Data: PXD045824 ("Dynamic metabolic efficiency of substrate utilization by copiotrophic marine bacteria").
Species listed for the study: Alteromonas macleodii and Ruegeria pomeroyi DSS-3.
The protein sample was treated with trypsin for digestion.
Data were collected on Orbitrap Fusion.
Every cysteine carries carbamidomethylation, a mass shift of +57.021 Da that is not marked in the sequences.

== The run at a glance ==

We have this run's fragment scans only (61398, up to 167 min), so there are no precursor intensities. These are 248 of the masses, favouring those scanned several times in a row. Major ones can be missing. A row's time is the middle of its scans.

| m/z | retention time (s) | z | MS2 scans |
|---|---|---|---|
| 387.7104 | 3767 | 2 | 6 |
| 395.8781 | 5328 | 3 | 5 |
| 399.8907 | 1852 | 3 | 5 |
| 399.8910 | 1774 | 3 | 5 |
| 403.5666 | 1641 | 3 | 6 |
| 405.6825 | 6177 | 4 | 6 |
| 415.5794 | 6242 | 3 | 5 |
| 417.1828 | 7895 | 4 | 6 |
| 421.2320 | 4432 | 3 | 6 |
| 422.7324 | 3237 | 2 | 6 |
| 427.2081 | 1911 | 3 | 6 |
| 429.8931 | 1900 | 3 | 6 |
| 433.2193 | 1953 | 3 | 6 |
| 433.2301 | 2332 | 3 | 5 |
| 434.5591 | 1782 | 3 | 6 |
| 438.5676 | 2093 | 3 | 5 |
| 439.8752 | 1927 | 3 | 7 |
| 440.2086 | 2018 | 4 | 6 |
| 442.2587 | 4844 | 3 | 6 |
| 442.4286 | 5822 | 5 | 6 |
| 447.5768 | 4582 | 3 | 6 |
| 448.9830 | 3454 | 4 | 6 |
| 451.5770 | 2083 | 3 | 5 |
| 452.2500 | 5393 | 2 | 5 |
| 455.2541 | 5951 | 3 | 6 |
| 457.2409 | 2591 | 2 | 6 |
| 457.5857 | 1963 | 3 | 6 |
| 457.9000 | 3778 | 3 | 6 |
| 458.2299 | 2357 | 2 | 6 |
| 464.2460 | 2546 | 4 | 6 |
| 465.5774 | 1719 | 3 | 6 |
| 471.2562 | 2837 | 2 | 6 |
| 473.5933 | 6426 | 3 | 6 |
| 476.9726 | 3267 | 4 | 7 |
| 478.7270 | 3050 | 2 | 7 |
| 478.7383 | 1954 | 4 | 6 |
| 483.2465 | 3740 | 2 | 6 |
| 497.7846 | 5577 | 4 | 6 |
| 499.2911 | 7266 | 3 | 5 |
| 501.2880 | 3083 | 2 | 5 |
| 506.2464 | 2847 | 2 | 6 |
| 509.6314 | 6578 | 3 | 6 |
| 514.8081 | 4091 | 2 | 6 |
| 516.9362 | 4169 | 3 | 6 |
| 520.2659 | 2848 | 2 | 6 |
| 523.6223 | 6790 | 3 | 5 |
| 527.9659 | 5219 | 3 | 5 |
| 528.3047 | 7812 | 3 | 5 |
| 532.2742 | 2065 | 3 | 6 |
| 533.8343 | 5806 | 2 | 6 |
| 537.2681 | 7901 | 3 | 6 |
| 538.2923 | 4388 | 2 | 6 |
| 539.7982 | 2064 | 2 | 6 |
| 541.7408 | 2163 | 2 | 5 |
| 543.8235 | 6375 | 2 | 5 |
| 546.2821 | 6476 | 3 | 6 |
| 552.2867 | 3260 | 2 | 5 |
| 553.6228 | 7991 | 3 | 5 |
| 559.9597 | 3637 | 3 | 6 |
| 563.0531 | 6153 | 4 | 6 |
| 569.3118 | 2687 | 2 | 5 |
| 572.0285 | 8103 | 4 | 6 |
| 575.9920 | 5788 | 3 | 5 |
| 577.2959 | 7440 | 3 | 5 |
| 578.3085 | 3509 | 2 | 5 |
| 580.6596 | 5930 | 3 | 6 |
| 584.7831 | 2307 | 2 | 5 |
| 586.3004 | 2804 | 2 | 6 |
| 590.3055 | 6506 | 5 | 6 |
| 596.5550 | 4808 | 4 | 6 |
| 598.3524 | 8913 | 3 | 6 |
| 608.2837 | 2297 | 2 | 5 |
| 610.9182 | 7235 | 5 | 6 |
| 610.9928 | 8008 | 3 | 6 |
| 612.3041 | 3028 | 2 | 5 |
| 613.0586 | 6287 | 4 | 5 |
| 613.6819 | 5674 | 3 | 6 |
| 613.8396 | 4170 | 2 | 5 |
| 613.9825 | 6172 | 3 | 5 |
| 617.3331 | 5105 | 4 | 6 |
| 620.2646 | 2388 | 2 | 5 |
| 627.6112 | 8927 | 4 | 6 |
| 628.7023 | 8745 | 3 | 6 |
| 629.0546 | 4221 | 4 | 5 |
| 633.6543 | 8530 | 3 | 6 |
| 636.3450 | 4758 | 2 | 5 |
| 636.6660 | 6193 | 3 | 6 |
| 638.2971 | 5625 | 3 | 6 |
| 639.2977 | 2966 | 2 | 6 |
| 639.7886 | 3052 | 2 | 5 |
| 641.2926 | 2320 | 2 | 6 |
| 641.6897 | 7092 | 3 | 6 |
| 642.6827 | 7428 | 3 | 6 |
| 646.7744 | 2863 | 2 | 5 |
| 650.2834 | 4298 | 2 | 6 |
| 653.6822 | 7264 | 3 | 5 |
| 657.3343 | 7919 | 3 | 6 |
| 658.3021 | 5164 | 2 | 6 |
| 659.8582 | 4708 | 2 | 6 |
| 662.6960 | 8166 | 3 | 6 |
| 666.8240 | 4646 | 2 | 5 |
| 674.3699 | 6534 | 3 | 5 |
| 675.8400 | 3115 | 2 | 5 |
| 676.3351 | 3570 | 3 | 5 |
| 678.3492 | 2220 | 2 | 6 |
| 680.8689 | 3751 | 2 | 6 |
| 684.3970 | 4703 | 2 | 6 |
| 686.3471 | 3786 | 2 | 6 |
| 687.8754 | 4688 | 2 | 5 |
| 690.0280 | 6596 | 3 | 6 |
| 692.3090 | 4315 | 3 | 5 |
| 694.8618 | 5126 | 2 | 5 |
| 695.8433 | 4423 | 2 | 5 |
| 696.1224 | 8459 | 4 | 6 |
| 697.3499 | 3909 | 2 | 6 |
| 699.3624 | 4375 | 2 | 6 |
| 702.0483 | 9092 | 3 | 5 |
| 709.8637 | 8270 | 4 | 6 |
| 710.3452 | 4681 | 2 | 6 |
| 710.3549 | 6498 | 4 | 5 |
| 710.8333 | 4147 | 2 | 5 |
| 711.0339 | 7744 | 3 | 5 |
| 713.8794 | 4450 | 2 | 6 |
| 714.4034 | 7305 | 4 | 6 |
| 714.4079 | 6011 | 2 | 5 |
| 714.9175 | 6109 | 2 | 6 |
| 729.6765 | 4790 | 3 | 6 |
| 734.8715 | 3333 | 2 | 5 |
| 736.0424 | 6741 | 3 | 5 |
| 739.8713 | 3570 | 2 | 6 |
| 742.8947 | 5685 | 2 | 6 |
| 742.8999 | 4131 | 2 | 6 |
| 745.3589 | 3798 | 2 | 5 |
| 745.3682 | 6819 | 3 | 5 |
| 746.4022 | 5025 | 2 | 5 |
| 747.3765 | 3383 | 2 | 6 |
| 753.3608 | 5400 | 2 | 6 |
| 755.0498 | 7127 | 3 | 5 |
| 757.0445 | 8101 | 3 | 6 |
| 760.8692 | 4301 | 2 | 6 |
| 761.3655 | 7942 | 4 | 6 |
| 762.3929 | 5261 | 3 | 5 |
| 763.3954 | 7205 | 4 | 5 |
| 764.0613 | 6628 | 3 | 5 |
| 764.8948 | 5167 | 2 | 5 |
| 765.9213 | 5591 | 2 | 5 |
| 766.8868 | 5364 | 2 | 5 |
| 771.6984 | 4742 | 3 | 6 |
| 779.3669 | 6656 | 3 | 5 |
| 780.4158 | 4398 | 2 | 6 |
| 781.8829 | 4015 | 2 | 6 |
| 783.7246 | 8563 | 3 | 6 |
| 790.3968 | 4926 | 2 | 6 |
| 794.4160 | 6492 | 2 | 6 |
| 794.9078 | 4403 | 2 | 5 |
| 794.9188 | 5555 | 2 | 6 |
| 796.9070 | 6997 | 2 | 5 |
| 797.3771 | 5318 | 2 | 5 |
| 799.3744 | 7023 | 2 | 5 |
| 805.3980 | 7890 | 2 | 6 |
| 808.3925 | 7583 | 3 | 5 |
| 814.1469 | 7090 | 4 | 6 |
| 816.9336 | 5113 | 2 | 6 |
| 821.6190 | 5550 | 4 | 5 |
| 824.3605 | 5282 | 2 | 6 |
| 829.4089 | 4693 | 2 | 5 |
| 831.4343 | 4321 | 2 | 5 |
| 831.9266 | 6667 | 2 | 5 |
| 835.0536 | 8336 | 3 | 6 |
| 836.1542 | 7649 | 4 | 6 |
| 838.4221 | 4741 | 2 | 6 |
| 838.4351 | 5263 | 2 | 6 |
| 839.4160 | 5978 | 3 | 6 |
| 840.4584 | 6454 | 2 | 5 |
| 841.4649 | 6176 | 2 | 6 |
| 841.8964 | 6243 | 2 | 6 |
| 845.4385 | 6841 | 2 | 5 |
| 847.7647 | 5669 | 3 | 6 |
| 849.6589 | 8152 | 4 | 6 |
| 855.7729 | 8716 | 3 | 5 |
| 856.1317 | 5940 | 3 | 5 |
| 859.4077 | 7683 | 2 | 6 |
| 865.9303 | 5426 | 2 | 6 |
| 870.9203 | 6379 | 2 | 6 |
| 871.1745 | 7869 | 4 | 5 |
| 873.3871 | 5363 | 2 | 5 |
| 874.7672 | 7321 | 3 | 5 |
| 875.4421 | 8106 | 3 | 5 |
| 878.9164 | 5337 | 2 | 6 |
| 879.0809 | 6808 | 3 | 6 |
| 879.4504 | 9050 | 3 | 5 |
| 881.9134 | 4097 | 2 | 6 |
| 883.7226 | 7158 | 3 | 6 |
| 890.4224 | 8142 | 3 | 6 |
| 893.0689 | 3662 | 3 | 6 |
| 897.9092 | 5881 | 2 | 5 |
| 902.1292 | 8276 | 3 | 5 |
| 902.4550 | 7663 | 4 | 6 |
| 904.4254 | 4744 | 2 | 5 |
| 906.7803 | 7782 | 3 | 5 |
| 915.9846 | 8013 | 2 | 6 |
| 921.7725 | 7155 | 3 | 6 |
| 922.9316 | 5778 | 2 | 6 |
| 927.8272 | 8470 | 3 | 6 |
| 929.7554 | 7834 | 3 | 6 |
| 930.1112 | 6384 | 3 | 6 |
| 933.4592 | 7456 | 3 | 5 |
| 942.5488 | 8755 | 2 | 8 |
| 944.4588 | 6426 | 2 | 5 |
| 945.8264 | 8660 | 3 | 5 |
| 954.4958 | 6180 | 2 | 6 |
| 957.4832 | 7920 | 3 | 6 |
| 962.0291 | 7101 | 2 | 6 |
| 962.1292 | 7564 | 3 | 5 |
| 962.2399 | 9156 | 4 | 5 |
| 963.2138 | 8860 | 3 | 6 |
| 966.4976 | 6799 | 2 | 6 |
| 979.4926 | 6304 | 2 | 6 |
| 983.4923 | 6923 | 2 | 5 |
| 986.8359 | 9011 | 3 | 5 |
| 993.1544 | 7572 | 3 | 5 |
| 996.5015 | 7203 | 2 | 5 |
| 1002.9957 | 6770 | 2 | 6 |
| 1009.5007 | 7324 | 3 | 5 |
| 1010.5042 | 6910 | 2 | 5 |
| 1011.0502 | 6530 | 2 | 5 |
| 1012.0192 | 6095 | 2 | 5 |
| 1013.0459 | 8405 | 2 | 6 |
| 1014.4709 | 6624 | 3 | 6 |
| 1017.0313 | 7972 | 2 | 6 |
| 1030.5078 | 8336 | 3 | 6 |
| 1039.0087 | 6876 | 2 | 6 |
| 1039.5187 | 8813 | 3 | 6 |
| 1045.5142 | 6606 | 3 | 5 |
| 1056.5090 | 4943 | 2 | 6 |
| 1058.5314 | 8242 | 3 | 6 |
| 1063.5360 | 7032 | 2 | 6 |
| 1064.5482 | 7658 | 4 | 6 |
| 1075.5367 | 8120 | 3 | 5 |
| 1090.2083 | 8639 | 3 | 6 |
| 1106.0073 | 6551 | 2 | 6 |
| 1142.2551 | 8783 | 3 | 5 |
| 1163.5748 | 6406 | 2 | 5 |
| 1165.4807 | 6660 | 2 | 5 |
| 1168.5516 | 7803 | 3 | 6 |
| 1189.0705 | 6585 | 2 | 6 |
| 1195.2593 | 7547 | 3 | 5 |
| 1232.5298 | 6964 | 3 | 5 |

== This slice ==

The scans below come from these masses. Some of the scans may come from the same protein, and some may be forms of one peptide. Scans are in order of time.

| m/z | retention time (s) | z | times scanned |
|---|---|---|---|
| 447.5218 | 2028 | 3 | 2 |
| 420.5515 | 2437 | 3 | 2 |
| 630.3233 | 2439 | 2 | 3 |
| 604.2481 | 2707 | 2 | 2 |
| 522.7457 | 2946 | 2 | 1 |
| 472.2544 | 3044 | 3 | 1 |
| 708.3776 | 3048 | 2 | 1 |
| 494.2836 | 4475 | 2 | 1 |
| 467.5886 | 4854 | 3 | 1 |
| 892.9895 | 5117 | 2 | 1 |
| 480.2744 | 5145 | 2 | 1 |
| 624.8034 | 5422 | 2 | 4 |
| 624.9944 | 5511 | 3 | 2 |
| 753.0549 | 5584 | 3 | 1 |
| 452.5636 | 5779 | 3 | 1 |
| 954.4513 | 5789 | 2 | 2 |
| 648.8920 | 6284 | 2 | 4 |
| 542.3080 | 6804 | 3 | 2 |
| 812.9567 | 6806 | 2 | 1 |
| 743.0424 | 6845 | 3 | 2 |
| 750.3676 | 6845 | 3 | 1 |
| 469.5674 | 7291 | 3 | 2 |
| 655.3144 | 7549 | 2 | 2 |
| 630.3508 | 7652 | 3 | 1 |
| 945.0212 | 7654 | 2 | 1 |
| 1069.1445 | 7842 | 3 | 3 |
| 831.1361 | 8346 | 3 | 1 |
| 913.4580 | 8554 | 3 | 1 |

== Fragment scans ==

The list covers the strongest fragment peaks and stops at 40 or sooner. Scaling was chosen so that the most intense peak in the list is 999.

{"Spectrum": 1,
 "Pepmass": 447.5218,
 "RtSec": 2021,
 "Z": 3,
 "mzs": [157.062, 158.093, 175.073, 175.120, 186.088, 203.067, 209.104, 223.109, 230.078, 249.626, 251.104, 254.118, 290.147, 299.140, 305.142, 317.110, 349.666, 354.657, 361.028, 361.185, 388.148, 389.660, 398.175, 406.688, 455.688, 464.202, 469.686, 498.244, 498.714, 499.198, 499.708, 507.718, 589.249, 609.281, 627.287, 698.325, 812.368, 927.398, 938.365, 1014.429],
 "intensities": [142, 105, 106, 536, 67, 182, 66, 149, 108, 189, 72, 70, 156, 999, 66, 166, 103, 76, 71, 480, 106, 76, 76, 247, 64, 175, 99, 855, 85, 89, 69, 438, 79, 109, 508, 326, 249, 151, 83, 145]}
Explained peaks:
175.120 y1 +R
290.147 y2 +D
361.185 y3 +A
498.244 y4 +H
249.626 y4²⁺
627.287 y5 +E
698.325 y6 +A
349.666 y6²⁺
812.368 y7 +N
406.688 y7²⁺
927.398 y8 +D
464.202 y8²⁺
1014.429 y9 +S
507.718 y9²⁺
589.249 y10²⁺ +Y
158.093 y1-NH3
609.281 y5-H2O
305.142 y5-H2O²⁺
398.175 y7-NH3²⁺
455.688 y8-NH3²⁺
498.714 y9-H2O²⁺
299.140 a2
175.073 internal SD-CO
186.088 internal NA
203.067 internal SD
209.104 internal HA
223.109 internal YS-CO
230.078 internal DN
251.104 internal YS
317.110 internal SDN
388.148 internal SDNA
Best match: YYSDNAEHADR (prob. 99%)
Protein: Uncharacterized protein (SPO0915, Q5LUY7)

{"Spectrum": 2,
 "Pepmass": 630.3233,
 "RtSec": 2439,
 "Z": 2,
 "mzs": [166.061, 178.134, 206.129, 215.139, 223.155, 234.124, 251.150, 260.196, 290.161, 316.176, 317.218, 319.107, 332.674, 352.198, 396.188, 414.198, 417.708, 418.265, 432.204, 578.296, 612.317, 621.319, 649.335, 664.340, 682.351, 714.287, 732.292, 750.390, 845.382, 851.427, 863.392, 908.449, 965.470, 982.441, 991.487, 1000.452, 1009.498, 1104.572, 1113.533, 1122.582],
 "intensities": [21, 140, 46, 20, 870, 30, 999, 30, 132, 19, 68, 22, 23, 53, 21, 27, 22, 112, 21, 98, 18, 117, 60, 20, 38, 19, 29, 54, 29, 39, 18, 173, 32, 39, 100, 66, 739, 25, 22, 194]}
Explained peaks:
260.196 y2 +IK
317.218 y3 +G
418.265 y4 +T
578.296 y5 +C
649.335 y6 +A
851.427 y8 +TT
908.449 y9 +G
1009.498 y10 +T
1122.582 y11 +L
251.150 b2 +HL
352.198 b3 +T
682.351 b7
1000.452 b10 +CTG
1113.533 b11 +I
417.708 y8-NH3²⁺
991.487 y10-H2O
1104.572 y11-H2O
664.340 b7-H2O
332.674 b7-H2O²⁺
982.441 b10-H2O
223.155 a2
621.319 prec-H2O²⁺
215.139 internal LT
319.107 internal CTG
Best match: HLTGTTACTGIK (prob. 99%)
Protein: BNR/Asp-box repeat domain protein (SPO2210, Q5LRB9)

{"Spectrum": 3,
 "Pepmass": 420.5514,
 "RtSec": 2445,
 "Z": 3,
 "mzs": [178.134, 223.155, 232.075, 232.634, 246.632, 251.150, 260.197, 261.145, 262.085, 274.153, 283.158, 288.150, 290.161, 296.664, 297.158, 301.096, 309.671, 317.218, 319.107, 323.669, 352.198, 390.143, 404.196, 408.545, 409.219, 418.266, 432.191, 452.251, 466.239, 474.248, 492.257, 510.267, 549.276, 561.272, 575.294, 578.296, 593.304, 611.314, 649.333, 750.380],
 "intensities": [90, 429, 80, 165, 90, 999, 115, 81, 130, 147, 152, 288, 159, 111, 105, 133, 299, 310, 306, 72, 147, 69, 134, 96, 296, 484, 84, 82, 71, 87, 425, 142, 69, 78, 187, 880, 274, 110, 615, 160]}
Same neutral mass as scan 2, in a different charge state and at about the same time. Recurring here: that scan's b2, b3, y2, y3, y4, y5 and y6.
Explained peaks:
260.197 y2 +IK
317.218 y3 +G
418.266 y4 +T
578.296 y5 +C
649.333 y6 +A
750.380 y7 +T
251.150 b2 +HL
352.198 b3 +T
409.219 b4 +G
510.267 b5 +T
611.314 b6 +T
561.272 y5-NH3
492.257 b5-H2O
246.632 b5-H2O²⁺
593.304 b6-H2O
297.158 b6-H2O²⁺
223.155 a2
232.075 internal AC
262.085 internal CT
301.096 internal CTG-H2O
319.107 internal CTG
390.143 internal ACTG
432.191 internal CTGI
Best match: HLTGTTACTGIK (prob. 99%)
Protein: BNR/Asp-box repeat domain protein (SPO2210, Q5LRB9)

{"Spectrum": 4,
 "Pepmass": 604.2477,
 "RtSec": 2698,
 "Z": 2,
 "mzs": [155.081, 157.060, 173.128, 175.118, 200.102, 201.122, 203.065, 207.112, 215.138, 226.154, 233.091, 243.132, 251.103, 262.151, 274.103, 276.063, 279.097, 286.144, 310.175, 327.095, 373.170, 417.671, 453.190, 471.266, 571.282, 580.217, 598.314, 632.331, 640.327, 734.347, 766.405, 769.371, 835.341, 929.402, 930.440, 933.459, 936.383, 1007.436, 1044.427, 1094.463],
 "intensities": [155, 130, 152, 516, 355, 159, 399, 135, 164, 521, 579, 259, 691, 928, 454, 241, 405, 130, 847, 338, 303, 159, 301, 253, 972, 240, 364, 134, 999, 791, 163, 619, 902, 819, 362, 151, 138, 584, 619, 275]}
Explained peaks:
310.175 y2 +YK
640.327 y6
769.371 y7 +E
929.402 y8 +C
1044.427 y9 +D
279.097 b2 +YD
251.103 a2
274.103 internal EGS
Best match: YDCEGSSVYK (prob. 99%)
Protein: Uncharacterized protein (SPO1094a, V5V0J3)

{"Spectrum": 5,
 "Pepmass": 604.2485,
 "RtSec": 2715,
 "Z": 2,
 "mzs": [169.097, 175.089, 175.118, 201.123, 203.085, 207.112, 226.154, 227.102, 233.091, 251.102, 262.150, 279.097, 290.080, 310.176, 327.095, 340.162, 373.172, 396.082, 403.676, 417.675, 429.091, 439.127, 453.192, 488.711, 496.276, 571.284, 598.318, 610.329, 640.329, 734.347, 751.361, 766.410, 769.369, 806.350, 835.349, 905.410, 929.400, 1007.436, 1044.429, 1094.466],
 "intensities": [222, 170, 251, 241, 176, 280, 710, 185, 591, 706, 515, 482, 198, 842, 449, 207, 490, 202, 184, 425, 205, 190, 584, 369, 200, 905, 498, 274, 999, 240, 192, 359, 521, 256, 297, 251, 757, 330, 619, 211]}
The same precursor as scan 4 and at about the same time. The peaks in common include scan 4's b2, y2, y6, y7, y8 and y9.
Explained peaks:
310.176 y2 +YK
496.276 y4 +SV
640.329 y6 +GS
769.369 y7 +E
929.400 y8 +C
1044.429 y9 +D
279.097 b2 +YD
439.127 b3 +C
751.361 y7-H2O
251.102 a2
Best match: YDCEGSSVYK (prob. 99%)
Protein: Uncharacterized protein (SPO1094a, V5V0J3)
Looks chimeric with: ISSGEYPPDSR, charge 2, m/z 604.29; its peaks: y1 175.118, b2 201.123, y2 262.150, y5 571.284, y6 734.347, y9 1007.436, y10 1094.466

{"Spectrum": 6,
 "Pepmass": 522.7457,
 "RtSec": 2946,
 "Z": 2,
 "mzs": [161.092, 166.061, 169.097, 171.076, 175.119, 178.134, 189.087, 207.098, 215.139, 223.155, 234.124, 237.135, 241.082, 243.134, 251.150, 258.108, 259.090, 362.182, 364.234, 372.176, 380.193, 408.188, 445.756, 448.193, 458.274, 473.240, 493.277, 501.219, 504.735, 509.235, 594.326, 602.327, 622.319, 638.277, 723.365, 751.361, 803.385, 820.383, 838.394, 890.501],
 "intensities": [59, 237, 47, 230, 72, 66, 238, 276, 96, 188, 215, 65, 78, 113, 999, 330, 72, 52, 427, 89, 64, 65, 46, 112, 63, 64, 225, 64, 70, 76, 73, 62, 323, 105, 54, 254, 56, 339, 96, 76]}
Explained peaks:
207.098 y2 +TS
251.150 b2 +LH
364.234 b3 +L
493.277 b4 +E
622.319 b5 +E
751.361 b6 +E
838.394 b7 +S
189.087 y2-H2O
820.383 b7-H2O
223.155 a2
594.326 a5
723.365 a6
215.139 internal LE-CO
243.134 internal LE
362.182 internal HLE-H2O
372.176 internal LEE
380.193 internal HLE
501.219 internal LEEE
509.235 internal HLEE
Best match: LHLEEESTS (prob. 99%)
Protein: Uncharacterized protein (SPO0915, Q5LUY7)

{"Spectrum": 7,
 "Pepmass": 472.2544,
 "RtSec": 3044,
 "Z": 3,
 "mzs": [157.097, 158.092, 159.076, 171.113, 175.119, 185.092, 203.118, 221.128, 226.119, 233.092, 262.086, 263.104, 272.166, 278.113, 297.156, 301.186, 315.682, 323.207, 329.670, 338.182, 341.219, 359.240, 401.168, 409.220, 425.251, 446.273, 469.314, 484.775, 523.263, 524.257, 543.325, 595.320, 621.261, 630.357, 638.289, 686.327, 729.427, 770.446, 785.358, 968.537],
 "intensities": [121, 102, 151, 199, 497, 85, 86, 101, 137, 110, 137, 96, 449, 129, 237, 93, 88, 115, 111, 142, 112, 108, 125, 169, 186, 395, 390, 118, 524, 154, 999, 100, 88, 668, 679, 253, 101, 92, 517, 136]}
Explained peaks:
175.119 y1 +R
359.240 y3 +AL
446.273 y4 +S
543.325 y5 +P
272.166 y5²⁺
630.357 y6 +S
315.682 y6²⁺
729.427 y7 +V
262.086 b2 +TC
686.327 b7
158.092 y1-NH3
157.097 internal SP-CO
159.076 internal SA
171.113 internal AV
185.092 internal SP
226.119 internal PGA
297.156 internal PGAA
Best match: TCKPGAAVSPSALR (prob. 99%)
Protein: Uncharacterized protein (SPO1094a, V5V0J3)

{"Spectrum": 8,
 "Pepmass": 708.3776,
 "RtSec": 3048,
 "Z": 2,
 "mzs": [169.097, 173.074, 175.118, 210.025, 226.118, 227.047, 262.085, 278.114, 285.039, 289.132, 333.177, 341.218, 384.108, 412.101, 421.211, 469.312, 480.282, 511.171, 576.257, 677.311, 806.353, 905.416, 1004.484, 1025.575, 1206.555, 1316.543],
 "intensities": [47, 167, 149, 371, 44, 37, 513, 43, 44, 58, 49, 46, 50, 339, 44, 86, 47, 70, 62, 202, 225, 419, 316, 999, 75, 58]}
Explained peaks:
175.118 y1 +R
1025.575 y11
262.085 b2 +TC
226.118 internal PGA
Best match: TCKPGAAVSPSALR as its M+1 isotope (prob. 60%); other (prob. 40%)
Protein: Uncharacterized protein (SPO1094a, V5V0J3), if the peptide is right

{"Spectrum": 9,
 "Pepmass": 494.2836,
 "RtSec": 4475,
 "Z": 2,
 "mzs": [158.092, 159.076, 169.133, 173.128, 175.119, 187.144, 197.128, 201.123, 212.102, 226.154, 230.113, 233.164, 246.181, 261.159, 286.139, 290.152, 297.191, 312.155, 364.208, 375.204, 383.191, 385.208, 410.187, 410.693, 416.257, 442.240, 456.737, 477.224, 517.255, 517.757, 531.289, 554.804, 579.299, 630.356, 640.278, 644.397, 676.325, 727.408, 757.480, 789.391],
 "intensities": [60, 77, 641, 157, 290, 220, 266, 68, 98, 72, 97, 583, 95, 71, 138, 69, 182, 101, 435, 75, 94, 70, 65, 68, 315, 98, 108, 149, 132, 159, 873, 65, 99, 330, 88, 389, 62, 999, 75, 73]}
Explained peaks:
175.119 y1 +R
416.257 y4 +AVA
531.289 y5 +D
630.356 y6 +V
727.408 y7 +P
364.208 y7²⁺
261.159 b2 +FI
158.092 y1-NH3
233.164 a2
169.133 internal PV-CO
197.128 internal PV
286.139 internal VDA
312.155 internal PVD
383.191 internal PVDA
385.208 internal VDAV
Best match: FIPVDAVAR (prob. 99%)
Protein: Uncharacterized protein (SPO0915, Q5LUY7)

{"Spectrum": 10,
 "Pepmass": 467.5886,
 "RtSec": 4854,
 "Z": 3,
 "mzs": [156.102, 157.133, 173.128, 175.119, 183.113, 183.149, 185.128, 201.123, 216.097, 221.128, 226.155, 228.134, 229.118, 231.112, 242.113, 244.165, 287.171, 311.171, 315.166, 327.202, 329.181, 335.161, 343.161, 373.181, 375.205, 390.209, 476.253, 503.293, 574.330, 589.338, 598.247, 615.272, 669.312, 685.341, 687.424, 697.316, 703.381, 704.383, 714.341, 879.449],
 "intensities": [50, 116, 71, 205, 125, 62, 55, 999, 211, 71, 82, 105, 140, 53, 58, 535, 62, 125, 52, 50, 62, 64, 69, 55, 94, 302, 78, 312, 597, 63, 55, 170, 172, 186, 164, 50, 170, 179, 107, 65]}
Explained peaks:
175.119 y1 +R
390.209 y3 +SQ
503.293 y4 +L
574.330 y5 +A
216.097 b3 +TGG
315.166 b4 +V
615.272 b7 +NAD
714.341 b8 +V
373.181 y3-NH3
598.247 b7-NH3
697.316 b8-NH3
287.171 a4
311.171 internal LSQ-H2O
329.181 internal LSQ
Best match: TGGVNADVIALSQR (prob. 99%)
Protein: Uncharacterized protein (SPO0915, Q5LUY7)

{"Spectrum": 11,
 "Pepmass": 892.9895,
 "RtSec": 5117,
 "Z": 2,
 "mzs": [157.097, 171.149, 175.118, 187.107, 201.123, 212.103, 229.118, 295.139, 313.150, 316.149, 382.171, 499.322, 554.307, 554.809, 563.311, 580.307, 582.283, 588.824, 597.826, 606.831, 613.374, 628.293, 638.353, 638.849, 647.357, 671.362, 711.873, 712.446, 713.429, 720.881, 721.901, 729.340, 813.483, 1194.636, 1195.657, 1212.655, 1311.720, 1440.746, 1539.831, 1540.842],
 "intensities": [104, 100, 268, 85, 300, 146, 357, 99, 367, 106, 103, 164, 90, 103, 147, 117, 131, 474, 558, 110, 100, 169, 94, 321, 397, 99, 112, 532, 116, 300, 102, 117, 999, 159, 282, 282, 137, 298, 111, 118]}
Explained peaks:
499.322 b5
613.374 b6 +N
813.483 b8 +VT
563.311 b11²⁺ +PNT
1212.655 b12 +S
606.831 b12²⁺
1311.720 b13 +V
1440.746 b14 +E
720.881 b14²⁺
1539.831 b15 +V
554.307 b11-H2O²⁺
554.809 b11-NH3²⁺
1194.636 b12-H2O
597.826 b12-H2O²⁺
647.357 b13-H2O²⁺
711.873 b14-H2O²⁺
157.097 internal VG
187.107 internal SV
201.123 internal TV
212.103 internal PN
229.118 internal VE
295.139 internal TPN-H2O
313.150 internal TPN
316.149 internal SVE
628.293 internal PNTSVE
1540.842 b15+i
Best match: KLGTVNVTPNTSVEVVGA (prob. 99%)
Protein: Sulfur oxidation B protein (soxB, Q5LUQ6)

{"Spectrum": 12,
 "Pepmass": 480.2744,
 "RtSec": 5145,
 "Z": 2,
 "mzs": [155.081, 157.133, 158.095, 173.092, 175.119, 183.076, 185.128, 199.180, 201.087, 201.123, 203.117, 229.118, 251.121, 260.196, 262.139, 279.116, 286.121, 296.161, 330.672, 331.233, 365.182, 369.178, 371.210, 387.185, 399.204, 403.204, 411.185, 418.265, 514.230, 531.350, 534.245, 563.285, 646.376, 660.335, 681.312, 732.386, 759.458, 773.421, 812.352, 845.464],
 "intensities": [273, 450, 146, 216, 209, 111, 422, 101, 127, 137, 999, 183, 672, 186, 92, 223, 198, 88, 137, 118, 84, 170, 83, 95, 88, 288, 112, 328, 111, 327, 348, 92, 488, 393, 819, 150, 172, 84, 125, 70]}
Explained peaks:
260.196 y2 +LK
331.233 y3 +A
418.265 y4 +S
531.350 y5 +L
646.376 y6 +D
759.458 y7 +L
201.087 b2 +EA
201.123 y4-NH3²⁺
183.076 b2-H2O
296.161 b3-H2O
411.185 b4-H2O
173.092 a2
387.185 internal DLSA
Best match: EALDLSALK (prob. 99%)
Protein: Acetoacetyl-CoA synthase (SPO1959, Q5LS11)
Looks chimeric with: FMFMGNGR, charge 2, m/z 480.21; its peaks: y1 175.119, b2 279.116, y4 403.204, y5 534.245, y6 681.312, y7 812.352

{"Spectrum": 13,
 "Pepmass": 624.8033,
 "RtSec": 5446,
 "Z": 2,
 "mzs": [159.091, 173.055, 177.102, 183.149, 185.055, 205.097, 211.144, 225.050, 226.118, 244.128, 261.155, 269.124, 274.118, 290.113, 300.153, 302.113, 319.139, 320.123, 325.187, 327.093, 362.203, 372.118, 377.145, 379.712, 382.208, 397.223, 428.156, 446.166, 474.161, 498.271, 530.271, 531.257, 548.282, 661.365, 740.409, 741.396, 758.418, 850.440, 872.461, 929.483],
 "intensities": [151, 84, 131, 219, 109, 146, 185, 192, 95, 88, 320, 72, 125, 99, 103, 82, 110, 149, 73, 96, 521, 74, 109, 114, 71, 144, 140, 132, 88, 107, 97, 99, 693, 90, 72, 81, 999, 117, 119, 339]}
Explained peaks:
261.155 y2 +NK
362.203 y3 +T
548.282 y4 +W
661.365 y5 +I
758.418 y6 +P
379.712 y6²⁺
872.461 y7 +N
929.483 y8 +G
173.055 b2 +DG
320.123 b3 +F
377.145 b4 +G
244.128 y2-NH3
530.271 y4-H2O
531.257 y4-NH3
740.409 y6-H2O
741.396 y6-NH3
302.113 b3-H2O
474.161 b5-NH3
177.102 internal GF-CO
183.149 internal PI-CO
205.097 internal GF
211.144 internal PI
269.124 internal GNP
319.139 internal FGN
325.187 internal NPI
382.208 internal GNPI
397.223 internal PIW
498.271 internal PIWT
159.091 W immonium
Best match: DGFGNPIWTNK (prob. 99%)
Protein: BNR/Asp-box repeat domain protein (SPO2210, Q5LRB9)

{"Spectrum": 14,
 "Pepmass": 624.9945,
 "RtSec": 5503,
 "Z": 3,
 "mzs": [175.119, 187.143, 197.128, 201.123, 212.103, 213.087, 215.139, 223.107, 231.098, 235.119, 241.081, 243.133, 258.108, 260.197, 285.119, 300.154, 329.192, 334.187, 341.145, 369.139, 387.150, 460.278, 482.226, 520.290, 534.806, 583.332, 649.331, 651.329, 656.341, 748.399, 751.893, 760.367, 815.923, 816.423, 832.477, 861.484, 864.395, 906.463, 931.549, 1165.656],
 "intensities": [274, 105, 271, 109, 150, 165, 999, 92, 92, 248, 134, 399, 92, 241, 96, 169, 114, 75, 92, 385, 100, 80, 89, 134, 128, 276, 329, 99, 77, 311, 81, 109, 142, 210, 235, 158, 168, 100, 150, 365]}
Explained peaks:
260.197 y2 +LK
460.278 y4 +AE
832.477 y8
931.549 y9 +V
534.806 y10²⁺ +H
1165.656 y11 +P
583.332 y11²⁺
751.893 y14²⁺ +SSY
815.923 y16²⁺ +GA
243.133 b2 +LE
300.154 b3 +G
215.139 a2
201.123 internal VT
235.119 internal PH
258.108 internal EGA
334.187 internal PHV
816.423 y16²⁺+i
Best match: LEGASSYPHVTSALAELK (prob. 99%)
Protein: Uncharacterized protein (SPO0915, Q5LUY7)

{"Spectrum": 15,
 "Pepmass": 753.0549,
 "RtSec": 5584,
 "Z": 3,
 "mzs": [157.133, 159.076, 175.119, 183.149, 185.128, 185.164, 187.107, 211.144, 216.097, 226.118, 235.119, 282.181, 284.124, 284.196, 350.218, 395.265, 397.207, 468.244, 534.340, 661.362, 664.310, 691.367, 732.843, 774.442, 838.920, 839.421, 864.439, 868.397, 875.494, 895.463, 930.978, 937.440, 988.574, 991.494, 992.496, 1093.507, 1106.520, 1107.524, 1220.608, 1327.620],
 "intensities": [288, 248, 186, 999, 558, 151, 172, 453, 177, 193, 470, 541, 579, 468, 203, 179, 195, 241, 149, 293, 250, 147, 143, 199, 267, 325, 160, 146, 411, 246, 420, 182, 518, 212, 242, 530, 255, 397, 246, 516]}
Explained peaks:
664.310 y6
868.397 y8 +FG
1093.507 y10 +PQ
1327.620 y12 +PH
732.843 y13²⁺ +H
838.920 y15²⁺ +VL
895.463 y16²⁺ +I
930.978 y17²⁺ +A
284.124 b3 +DAP
397.207 b4 +I
468.244 b5 +A
159.076 a2
216.097 internal GGT
282.181 internal API
284.196 internal AIV
350.218 internal VLH
395.265 internal PIAI
839.421 y15²⁺+i
Best match: DAPIAIVLHPHPQFGGTMNNK (prob. 90%)
Protein: Xaa-Pro dipeptidyl-peptidase-like domain-containing protein (SPO2026, Q5LRU8)

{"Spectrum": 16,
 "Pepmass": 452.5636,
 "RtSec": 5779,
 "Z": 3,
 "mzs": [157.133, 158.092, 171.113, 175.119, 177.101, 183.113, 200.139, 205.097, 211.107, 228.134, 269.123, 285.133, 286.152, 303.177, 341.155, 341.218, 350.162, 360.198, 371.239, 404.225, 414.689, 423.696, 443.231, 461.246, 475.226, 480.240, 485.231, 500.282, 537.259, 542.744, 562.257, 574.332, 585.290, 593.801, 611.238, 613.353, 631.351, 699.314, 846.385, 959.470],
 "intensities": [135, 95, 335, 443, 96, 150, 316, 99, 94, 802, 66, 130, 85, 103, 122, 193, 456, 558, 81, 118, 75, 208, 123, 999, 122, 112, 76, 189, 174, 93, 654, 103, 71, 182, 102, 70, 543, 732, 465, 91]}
Explained peaks:
175.119 y1 +R
303.177 y2 +Q
404.225 y3 +T
461.246 y4 +G
574.332 y5 +L
631.351 y6 +G
205.097 b2 +FG
158.092 y1-NH3
286.152 y2-NH3
443.231 y4-H2O
177.101 a2
228.134 internal GIG
341.218 internal GIGL
Best match: FGFDSGIGLGTQR as its M+1 isotope (prob. 99%)
Protein: BNR/Asp-box repeat domain protein (SPO2210, Q5LRB9)

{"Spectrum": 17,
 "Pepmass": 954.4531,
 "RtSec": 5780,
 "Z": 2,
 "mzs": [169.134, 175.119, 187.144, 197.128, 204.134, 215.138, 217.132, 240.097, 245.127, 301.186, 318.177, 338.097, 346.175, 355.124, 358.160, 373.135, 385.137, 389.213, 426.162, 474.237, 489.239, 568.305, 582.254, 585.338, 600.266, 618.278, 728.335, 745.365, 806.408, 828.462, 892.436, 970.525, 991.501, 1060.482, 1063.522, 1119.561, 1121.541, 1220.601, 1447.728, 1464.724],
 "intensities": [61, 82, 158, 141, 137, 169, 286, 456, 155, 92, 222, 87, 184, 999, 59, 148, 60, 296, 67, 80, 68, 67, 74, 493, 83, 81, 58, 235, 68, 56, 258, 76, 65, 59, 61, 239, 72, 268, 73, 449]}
Explained peaks:
204.134 y2 +GK
318.177 y3 +N
389.213 y4 +A
585.338 y6 +PV
745.365 y7 +C
892.436 y8 +F
991.501 y9 +V
1119.561 y11 +GA
1220.601 y12 +T
1464.724 y14 +PF
373.135 b3 +EQD
568.305 y6-NH3
728.335 y7-NH3
240.097 b2-H2O
355.124 b3-H2O
426.162 b4-H2O
169.134 internal PV-CO
197.128 internal PV
217.132 internal PF-CO
245.127 internal PF
346.175 internal PFT
474.237 internal PFTGA
Best match: EQDAPFTGAVFCPVANGK (prob. 99%)
Protein: Uncharacterized protein (SPO1094a, V5V0J3)

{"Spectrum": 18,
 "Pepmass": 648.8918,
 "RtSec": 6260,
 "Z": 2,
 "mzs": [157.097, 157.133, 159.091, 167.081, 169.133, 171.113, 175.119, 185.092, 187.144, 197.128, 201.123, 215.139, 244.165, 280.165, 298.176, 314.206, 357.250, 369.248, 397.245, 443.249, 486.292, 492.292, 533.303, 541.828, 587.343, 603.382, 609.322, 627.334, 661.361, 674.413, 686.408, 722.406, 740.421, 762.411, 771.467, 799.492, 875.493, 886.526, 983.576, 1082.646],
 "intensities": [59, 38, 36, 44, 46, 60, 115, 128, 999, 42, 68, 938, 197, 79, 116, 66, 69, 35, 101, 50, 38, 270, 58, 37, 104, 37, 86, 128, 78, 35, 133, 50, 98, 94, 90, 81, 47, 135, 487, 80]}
Explained peaks:
244.165 y2 +PK
357.250 y3 +L
486.292 y4 +E
587.343 y5 +T
686.408 y6 +V
799.492 y7 +I
886.526 y8 +S
983.576 y9 +P
492.292 y9²⁺
1082.646 y10 +V
541.828 y10²⁺
215.139 b2 +TI
314.206 b3 +V
197.128 b2-H2O
187.144 a2
157.097 internal PS-CO
167.081 internal PS-H2O
185.092 internal PS
201.123 internal SI
280.165 internal PSI-H2O
298.176 internal PSI
397.245 internal IVPS
443.249 internal IVTE
627.334 internal PSIVTE
Best match: TIVPSIVTELPK (prob. 99%)
Protein: BNR/Asp-box repeat domain protein (SPO2210, Q5LRB9)

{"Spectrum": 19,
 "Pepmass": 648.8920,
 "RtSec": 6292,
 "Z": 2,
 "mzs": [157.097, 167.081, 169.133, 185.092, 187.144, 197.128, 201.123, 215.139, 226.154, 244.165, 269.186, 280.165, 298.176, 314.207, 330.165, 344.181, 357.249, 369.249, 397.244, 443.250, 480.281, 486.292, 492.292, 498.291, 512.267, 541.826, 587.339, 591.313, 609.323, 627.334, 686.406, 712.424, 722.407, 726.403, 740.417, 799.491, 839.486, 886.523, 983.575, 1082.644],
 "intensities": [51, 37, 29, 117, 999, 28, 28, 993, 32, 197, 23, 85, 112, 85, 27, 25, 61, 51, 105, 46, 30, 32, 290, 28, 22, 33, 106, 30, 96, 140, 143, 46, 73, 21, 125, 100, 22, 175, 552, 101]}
The same precursor as scan 18. The peaks in common include that scan's y5, y6, y7, y8, y9, y9²⁺, y10 and y10²⁺.
Explained peaks:
244.165 y2 +PK
357.249 y3 +L
486.292 y4 +E
587.339 y5 +T
686.406 y6 +V
799.491 y7 +I
886.523 y8 +S
983.575 y9 +P
492.292 y9²⁺
1082.644 y10 +V
541.826 y10²⁺
215.139 b2 +TI
314.207 b3 +V
498.291 b5 +PS
226.154 y2-H2O
197.128 b2-H2O
480.281 b5-H2O
187.144 a2
157.097 internal PS-CO
167.081 internal PS-H2O
185.092 internal PS
201.123 internal SI
280.165 internal PSI-H2O
298.176 internal PSI
330.165 internal VTE
344.181 internal TEL
397.244 internal IVPS
443.250 internal IVTE
627.334 internal PSIVTE
Best match: TIVPSIVTELPK (prob. 99%)
Protein: BNR/Asp-box repeat domain protein (SPO2210, Q5LRB9)

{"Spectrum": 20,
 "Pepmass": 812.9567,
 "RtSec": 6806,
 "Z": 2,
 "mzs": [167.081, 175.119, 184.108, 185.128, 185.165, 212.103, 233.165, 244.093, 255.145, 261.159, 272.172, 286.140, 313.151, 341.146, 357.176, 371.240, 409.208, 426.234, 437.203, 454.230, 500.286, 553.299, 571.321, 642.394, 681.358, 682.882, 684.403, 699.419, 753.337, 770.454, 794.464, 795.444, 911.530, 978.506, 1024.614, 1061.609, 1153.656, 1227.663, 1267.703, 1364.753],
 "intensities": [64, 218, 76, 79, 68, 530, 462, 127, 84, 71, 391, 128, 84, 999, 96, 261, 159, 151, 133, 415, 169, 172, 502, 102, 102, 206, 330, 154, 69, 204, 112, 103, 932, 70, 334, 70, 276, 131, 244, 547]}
Explained peaks:
175.119 y1 +R
272.172 y2 +P
371.240 y3 +V
500.286 y4 +E
571.321 y5 +A
684.403 y6 +I
911.530 y8 +VQ
1024.614 y9 +I
1153.656 y10 +E
1267.703 y11 +N
1364.753 y12 +P
682.882 y12²⁺
261.159 b2 +FI
255.145 y2-NH3
795.444 b7-H2O
233.165 a2
184.108 internal PN-CO
185.128 internal IA
212.103 internal PN
244.093 internal NE
341.146 internal PNE
357.176 internal NEI
454.230 internal IPNE
553.299 internal PNEIV
681.358 internal PNEIVQ
Best match: FIPNEIVQIAEVPR (prob. 99%)
Protein: Acetoacetyl-CoA synthase (SPO1959, Q5LS11)

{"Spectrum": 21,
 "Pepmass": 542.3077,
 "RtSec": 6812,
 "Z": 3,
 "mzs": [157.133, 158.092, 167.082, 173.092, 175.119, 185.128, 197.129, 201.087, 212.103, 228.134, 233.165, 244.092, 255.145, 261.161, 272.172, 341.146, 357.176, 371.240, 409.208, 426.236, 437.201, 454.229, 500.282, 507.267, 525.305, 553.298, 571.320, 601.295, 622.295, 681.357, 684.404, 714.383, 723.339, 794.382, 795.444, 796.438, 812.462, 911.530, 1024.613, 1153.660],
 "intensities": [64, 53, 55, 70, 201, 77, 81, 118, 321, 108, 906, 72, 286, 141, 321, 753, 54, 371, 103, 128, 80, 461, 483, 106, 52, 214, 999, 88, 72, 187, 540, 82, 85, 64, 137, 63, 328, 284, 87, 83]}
Same neutral mass as scan 20, in a different charge state and at about the same time. Shared peaks include that scan's y2, y3, y4, y5, y6, y8, y9 and y10.
Explained peaks:
175.119 y1 +R
272.172 y2 +P
371.240 y3 +V
500.282 y4 +E
571.320 y5 +A
684.404 y6 +I
812.462 y7 +Q
911.530 y8 +V
1024.613 y9 +I
1153.660 y10 +E
261.161 b2 +FI
601.295 b5 +PNE
714.383 b6 +I
158.092 y1-NH3
255.145 y2-NH3
795.444 b7-H2O
233.165 a2
157.133 internal IA-CO
173.092 internal AE-CO
185.128 internal IA
197.129 internal VP
201.087 internal AE
212.103 internal PN
228.134 internal VQ
244.092 internal NE
341.146 internal PNE
357.176 internal NEI
454.229 internal IPNE
553.298 internal PNEIV
681.357 internal PNEIVQ
Best match: FIPNEIVQIAEVPR (prob. 99%)
Protein: Acetoacetyl-CoA synthase (SPO1959, Q5LS11)

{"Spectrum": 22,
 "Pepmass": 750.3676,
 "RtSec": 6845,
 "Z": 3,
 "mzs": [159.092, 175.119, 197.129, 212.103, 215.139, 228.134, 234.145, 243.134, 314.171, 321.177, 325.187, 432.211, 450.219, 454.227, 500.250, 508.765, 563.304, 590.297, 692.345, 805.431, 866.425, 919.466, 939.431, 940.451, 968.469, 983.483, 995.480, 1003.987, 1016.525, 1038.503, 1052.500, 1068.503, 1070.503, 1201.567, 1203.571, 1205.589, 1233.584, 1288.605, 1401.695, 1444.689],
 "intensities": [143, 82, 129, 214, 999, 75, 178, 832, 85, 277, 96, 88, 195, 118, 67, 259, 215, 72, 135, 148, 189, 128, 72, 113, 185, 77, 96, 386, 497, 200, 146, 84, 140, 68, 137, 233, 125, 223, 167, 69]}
Explained peaks: none
Best match: unknown

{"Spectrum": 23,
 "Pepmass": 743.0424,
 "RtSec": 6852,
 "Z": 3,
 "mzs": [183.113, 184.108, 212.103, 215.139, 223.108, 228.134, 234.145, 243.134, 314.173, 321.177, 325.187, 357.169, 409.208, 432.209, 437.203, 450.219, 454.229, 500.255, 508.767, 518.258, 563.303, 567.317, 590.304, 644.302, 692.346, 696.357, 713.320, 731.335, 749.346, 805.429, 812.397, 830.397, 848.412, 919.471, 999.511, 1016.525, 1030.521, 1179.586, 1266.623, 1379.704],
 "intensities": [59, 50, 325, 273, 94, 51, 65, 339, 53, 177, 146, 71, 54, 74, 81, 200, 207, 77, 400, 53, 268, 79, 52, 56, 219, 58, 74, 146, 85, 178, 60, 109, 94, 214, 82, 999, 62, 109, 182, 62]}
Explained peaks:
234.145 y2 +SK
321.177 y3 +S
450.219 y4 +E
563.303 y5 +I
692.346 y6 +E
805.429 y7 +L
919.471 y8 +N
1016.525 y9 +P
508.767 y9²⁺
1179.586 y10 +Y
590.304 y10²⁺
1266.623 y11 +S
1379.704 y12 +L
243.134 b2 +LE
314.173 b3 +A
518.258 b5 +GF
749.346 b8 +GSS
848.412 b9 +V
432.209 y4-H2O
500.255 b5-H2O
644.302 b7-H2O
731.335 b8-H2O
830.397 b9-H2O
1030.521 b11-H2O
215.139 a2
184.108 internal PN-CO
212.103 internal PN
228.134 internal NL
325.187 internal PNL
454.229 internal PNLE
567.317 internal PNLEI
696.357 internal PNLEIE
Best match: LEAGFGSSVLSYPNLEIESSK (prob. 99%)
Protein: BNR/Asp-box repeat domain protein (SPO2210, Q5LRB9)

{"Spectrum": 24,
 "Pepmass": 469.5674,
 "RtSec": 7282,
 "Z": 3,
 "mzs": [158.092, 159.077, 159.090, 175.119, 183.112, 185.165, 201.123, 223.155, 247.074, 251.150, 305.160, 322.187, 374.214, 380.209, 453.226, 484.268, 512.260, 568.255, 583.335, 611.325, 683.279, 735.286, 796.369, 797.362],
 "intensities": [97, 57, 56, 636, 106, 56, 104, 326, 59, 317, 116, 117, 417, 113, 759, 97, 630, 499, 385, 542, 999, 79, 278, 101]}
Explained peaks:
175.119 y1 +R
322.187 y2 +F
453.226 y3 +M
568.255 y4 +D
683.279 y5 +D
796.369 y6 +L
251.150 b2 +HL
512.260 b5 +FGG
611.325 b6 +V
158.092 y1-NH3
305.160 y2-NH3
380.209 b3-H2O
223.155 a2
484.268 a5
583.335 a6
247.074 internal DM
Best match: HLFGGVLDDMFR (prob. 99%)
Protein: Acyl-homoserine-lactone synthase (SPO2287, Q5LR44)

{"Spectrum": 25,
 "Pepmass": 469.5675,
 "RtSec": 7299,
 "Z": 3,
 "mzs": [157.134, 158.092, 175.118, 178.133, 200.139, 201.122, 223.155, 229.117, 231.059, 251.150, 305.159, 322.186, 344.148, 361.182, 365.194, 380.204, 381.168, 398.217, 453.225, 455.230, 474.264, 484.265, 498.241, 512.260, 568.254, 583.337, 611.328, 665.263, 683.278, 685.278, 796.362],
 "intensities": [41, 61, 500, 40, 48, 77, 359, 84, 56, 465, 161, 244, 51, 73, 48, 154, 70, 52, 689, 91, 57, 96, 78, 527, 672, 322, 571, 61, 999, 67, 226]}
The same precursor as scan 24 and at about the same time. The peaks in common include that scan's b5, b6, y1, y2, y3, y4, y5 and y6.
Explained peaks:
175.118 y1 +R
322.186 y2 +F
453.225 y3 +M
568.254 y4 +D
683.278 y5 +D
796.362 y6 +L
251.150 b2 +HL
398.217 b3 +F
512.260 b5 +GG
611.328 b6 +V
158.092 y1-NH3
305.159 y2-NH3
665.263 y5-H2O
380.204 b3-H2O
223.155 a2
484.265 a5
583.337 a6
201.122 internal LD-CO
229.117 internal LD
231.059 internal DD
Best match: HLFGGVLDDMFR (prob. 99%)
Protein: Acyl-homoserine-lactone synthase (SPO2287, Q5LR44)

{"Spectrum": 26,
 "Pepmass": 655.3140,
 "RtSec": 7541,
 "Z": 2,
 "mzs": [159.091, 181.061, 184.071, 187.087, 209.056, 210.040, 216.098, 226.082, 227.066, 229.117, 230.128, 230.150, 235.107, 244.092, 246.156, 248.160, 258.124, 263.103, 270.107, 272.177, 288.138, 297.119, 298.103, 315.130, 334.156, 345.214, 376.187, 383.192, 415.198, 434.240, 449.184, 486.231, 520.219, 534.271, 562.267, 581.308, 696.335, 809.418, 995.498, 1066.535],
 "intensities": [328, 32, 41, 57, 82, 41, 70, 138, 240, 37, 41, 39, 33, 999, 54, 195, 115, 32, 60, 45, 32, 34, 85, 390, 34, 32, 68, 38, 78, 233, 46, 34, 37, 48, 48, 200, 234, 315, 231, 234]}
Explained peaks:
248.160 y2 +TK
434.240 y3 +W
581.308 y4 +F
696.335 y5 +D
809.418 y6 +I
995.498 y7 +W
1066.535 y8 +A
244.092 b2 +DQ
315.130 b3 +A
230.150 y2-H2O
226.082 b2-H2O
227.066 b2-NH3
297.119 b3-H2O
298.103 b3-NH3
216.098 a2
229.117 internal ID
230.128 internal AW-CO
235.107 internal DF-CO
258.124 internal AW
263.103 internal DF
334.156 internal FW
376.187 internal IDF
415.198 internal WID
449.184 internal DFW
486.231 internal AWID
562.267 internal WIDF
159.091 W immonium
Best match: DQAWIDFWTK (prob. 99%)
Protein: BNR/Asp-box repeat domain protein (SPO2210, Q5LRB9)

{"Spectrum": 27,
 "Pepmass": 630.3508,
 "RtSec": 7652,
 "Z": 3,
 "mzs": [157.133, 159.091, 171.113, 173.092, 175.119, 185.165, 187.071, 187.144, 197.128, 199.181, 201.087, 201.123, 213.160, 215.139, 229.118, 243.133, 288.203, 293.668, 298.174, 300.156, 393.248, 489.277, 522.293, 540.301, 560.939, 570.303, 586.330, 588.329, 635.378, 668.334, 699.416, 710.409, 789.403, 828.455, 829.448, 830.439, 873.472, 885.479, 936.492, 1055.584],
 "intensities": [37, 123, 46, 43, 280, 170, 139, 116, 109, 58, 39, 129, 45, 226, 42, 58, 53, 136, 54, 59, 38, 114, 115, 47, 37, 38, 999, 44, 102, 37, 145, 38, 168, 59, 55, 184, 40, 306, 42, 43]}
Explained peaks:
175.119 y1 +R
288.203 y2 +L
489.277 y4 +SN
586.330 y5 +P
293.668 y5²⁺
699.416 y6 +L
828.455 y7 +E
885.479 y8 +G
1055.584 y10 +GI
243.133 b2 +EL
540.301 b5-H2O
873.472 b8-H2O
215.139 a2
171.113 internal GI
187.071 internal GE
298.174 internal LPS
300.156 internal IGE
Best match: ELTLTIYGIGELPSNLR (prob. 99%)
Protein: BNR/Asp-box repeat domain protein (SPO2210, Q5LRB9)

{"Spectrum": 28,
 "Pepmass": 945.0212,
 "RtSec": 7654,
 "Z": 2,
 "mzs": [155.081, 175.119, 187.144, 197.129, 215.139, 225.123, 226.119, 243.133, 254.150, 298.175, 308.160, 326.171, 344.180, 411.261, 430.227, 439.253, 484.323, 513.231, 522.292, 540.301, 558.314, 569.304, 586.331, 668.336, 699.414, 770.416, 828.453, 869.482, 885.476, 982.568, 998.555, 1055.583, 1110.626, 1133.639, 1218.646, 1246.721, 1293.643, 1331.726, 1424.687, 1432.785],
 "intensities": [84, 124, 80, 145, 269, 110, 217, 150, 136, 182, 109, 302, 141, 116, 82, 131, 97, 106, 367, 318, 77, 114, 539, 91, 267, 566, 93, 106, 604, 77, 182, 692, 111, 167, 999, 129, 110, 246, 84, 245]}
Same neutral mass as scan 27, at another charge and at about the same time. Shared peaks include scan 27's b2, y1, y5, y6, y7, y8 and y10.
Explained peaks:
175.119 y1 +R
586.331 y5
699.414 y6 +L
828.453 y7 +E
885.476 y8 +G
998.555 y9 +I
1055.583 y10 +G
1218.646 y11 +Y
1331.726 y12 +I
1432.785 y13 +T
243.133 b2 +EL
344.180 b3 +T
558.314 b5 +LT
569.304 y5-NH3
225.123 b2-H2O
326.171 b3-H2O
439.253 b4-H2O
540.301 b5-H2O
215.139 a2
298.175 internal LPS
Best match: ELTLTIYGIGELPSNLR (prob. 99%)
Protein: BNR/Asp-box repeat domain protein (SPO2210, Q5LRB9)

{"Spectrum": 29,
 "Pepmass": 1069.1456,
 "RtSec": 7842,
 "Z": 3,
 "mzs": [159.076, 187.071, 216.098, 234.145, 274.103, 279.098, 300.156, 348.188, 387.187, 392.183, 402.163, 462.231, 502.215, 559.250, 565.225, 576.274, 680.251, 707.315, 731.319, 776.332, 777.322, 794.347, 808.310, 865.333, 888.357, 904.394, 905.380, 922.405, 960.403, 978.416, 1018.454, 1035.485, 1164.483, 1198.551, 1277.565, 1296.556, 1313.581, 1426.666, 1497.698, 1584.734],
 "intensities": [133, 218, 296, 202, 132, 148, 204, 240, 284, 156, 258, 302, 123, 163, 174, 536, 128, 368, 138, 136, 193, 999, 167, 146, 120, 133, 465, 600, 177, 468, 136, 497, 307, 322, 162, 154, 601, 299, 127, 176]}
Explained peaks:
234.145 y2 +SK
348.188 y3 +N
462.231 y4 +N
576.274 y5 +N
707.315 y6 +M
794.347 y7 +S
922.405 y8 +Q
1035.485 y9 +L
1198.551 y10 +Y
1313.581 y11 +D
1426.666 y12 +L
1497.698 y13 +A
1584.734 y14 +S
216.098 b2 +SQ
402.163 b4 +GE
565.225 b5 +Y
680.251 b6 +D
808.310 b7 +Q
865.333 b8 +G
978.416 b9 +I
1164.483 b11 +GE
1277.565 b12 +L
559.250 y5-NH3
776.332 y7-H2O
777.322 y7-NH3
904.394 y8-H2O
905.380 y8-NH3
1018.454 y9-NH3
1296.556 y11-NH3
960.403 b9-H2O
159.076 internal AS
187.071 internal GE
274.103 internal SDA
279.098 internal YD
300.156 internal IGE
387.187 internal GELS
392.183 internal LDY
Best match: SQGEYDQGIGELSDAASALDYLQSMNNNSK (prob. 99%)
Protein: Xaa-Pro dipeptidyl-peptidase-like domain-containing protein (SPO2026, Q5LRU8)

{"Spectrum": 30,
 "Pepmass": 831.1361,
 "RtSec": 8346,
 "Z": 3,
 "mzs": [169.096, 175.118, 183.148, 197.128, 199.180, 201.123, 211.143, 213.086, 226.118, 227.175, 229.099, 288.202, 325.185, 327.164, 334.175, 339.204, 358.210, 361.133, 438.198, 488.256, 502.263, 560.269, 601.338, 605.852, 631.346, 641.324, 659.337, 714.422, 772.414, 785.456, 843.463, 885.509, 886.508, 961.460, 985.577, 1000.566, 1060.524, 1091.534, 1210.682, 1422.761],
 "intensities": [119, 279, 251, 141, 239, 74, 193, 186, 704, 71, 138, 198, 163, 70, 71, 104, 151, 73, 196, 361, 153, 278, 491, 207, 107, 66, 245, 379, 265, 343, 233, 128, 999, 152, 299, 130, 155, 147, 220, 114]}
Explained peaks:
175.118 y1 +R
488.256 y4 +NAQ
601.338 y5 +I
714.422 y6 +L
785.456 y7 +A
886.508 y8 +T
985.577 y9 +V
1210.682 y11 +PQ
605.852 y11²⁺
1422.761 y13 +PD
227.175 b2 +LI
885.509 b8
199.180 a2
169.096 internal AP
183.148 internal IP-CO
201.123 internal VT
211.143 internal IP
213.086 internal PD
226.118 internal PQ
325.185 internal PQV
358.210 internal PIF
438.198 internal PDPQ
560.269 internal PIFSD
659.337 internal PIFSDV
Best match: LIPIFSDVIAPDPQVTALINAQR (prob. 99%)
Protein: Sulfur oxidation B protein (soxB, Q5LUQ6)

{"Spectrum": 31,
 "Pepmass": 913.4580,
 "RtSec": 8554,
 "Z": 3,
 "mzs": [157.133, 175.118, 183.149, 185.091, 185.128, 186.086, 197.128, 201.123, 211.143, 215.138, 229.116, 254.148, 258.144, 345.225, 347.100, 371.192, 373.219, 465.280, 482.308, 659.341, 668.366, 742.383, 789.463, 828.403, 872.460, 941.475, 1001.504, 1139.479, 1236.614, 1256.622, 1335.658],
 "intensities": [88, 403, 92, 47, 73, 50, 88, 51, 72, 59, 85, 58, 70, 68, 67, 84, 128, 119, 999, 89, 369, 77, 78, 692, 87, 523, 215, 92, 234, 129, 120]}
Explained peaks:
175.118 y1 +R
482.308 y4 +PPI
668.366 y6 +GE
828.403 y7 +C
941.475 y8 +L
1256.622 y11 +SDI
185.128 b2 +AL
1236.614 b12
1335.658 b13 +V
465.280 y4-NH3
659.341 b13-H2O²⁺
157.133 a2
183.149 internal PI-CO
201.123 internal DI-CO
211.143 internal PI
229.116 internal DI
347.100 internal CGE
Best match: ALQTTGPHMLADVFSDILCGEPPIR (prob. 90%)
Protein: Acyl-homoserine-lactone synthase (SPO2287, Q5LR44)

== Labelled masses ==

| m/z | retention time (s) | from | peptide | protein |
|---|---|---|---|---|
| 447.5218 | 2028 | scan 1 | YYSDNAEHADR | Uncharacterized protein (Q5LUY7) |
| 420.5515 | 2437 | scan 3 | HLTGTTACTGIK | BNR/Asp-box repeat domain protein (Q5LRB9) |
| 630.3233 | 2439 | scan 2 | HLTGTTACTGIK | BNR/Asp-box repeat domain protein (Q5LRB9) |
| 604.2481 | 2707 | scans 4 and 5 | YDCEGSSVYK | Uncharacterized protein (V5V0J3) |
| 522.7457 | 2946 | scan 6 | LHLEEESTS | Uncharacterized protein (Q5LUY7) |
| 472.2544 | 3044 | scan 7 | TCKPGAAVSPSALR | Uncharacterized protein (V5V0J3) |
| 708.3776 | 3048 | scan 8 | TCKPGAAVSPSALR as its M+1 isotope (uncertain) | Uncharacterized protein (V5V0J3), if the peptide is right |
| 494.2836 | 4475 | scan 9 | FIPVDAVAR | Uncharacterized protein (Q5LUY7) |
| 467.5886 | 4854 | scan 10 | TGGVNADVIALSQR | Uncharacterized protein (Q5LUY7) |
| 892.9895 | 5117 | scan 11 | KLGTVNVTPNTSVEVVGA | soxB |
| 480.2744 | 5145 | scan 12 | EALDLSALK | Acetoacetyl-CoA synthase (Q5LS11) |
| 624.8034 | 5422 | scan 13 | DGFGNPIWTNK | BNR/Asp-box repeat domain protein (Q5LRB9) |
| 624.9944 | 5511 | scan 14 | LEGASSYPHVTSALAELK | Uncharacterized protein (Q5LUY7) |
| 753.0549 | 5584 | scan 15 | DAPIAIVLHPHPQFGGTMNNK | Xaa-Pro dipeptidyl-peptidase-like domain-containing protein (Q5LRU8) |
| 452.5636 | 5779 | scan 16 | FGFDSGIGLGTQR as its M+1 isotope | BNR/Asp-box repeat domain protein (Q5LRB9) |
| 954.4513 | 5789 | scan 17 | EQDAPFTGAVFCPVANGK | Uncharacterized protein (V5V0J3) |
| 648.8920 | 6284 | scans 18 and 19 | TIVPSIVTELPK | BNR/Asp-box repeat domain protein (Q5LRB9) |
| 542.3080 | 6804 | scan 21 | FIPNEIVQIAEVPR | Acetoacetyl-CoA synthase (Q5LS11) |
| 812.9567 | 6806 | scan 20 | FIPNEIVQIAEVPR | Acetoacetyl-CoA synthase (Q5LS11) |
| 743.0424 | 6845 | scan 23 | LEAGFGSSVLSYPNLEIESSK | BNR/Asp-box repeat domain protein (Q5LRB9) |
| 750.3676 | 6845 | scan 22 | unlabelled | - |
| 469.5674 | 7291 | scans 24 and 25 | HLFGGVLDDMFR | Acyl-homoserine-lactone synthase (Q5LR44) |
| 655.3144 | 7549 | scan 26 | DQAWIDFWTK | BNR/Asp-box repeat domain protein (Q5LRB9) |
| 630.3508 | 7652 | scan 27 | ELTLTIYGIGELPSNLR | BNR/Asp-box repeat domain protein (Q5LRB9) |
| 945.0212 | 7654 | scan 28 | ELTLTIYGIGELPSNLR | BNR/Asp-box repeat domain protein (Q5LRB9) |
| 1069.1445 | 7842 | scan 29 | SQGEYDQGIGELSDAASALDYLQSMNNNSK | Xaa-Pro dipeptidyl-peptidase-like domain-containing protein (Q5LRU8) |
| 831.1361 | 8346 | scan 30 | LIPIFSDVIAPDPQVTALINAQR | soxB |
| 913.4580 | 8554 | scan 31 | ALQTTGPHMLADVFSDILCGEPPIR | Acyl-homoserine-lactone synthase (Q5LR44) |

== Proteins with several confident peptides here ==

- Scans 1, 6, 9, 10 and 14: 5 peptides of Uncharacterized protein (SPO0915, Q5LUY7). These scans cover residues 70-107, 124-137 and 178-186 of its 186 residues.
- Scans 2, 3, 13, 16, 18, 19, 23, 26, 27 and 28: 7 peptides of BNR/Asp-box repeat domain protein (SPO2210, Q5LRB9). These scans cover residues 487-503, 578-598, 606-618, 634-656, 661-672 and 681-690 of its 716 residues.
- Scans 4, 5, 7 and 17: 3 peptides of Uncharacterized protein (SPO1094a, V5V0J3). These scans cover residues 22-39, 158-167 and 169-182 of its 185 residues. Scan 8 may belong here too.
- Scans 11 and 30: 2 peptides of Sulfur oxidation B protein (soxB, Q5LUQ6). These scans cover residues 349-371 and 550-567 of its 567 residues.
- Scans 12, 20 and 21: 2 peptides of Acetoacetyl-CoA synthase (SPO1959, Q5LS11). These scans cover residues 377-385 and 594-607 of its 653 residues.
- Scans 15 and 29: 2 peptides of Xaa-Pro dipeptidyl-peptidase-like domain-containing protein (SPO2026, Q5LRU8). These scans cover residues 24-44 and 71-100 of its 217 residues.
- Scans 24, 25 and 31: 2 peptides of Acyl-homoserine-lactone synthase (SPO2287, Q5LR44). These scans cover residues 11-22 and 70-94 of its 286 residues.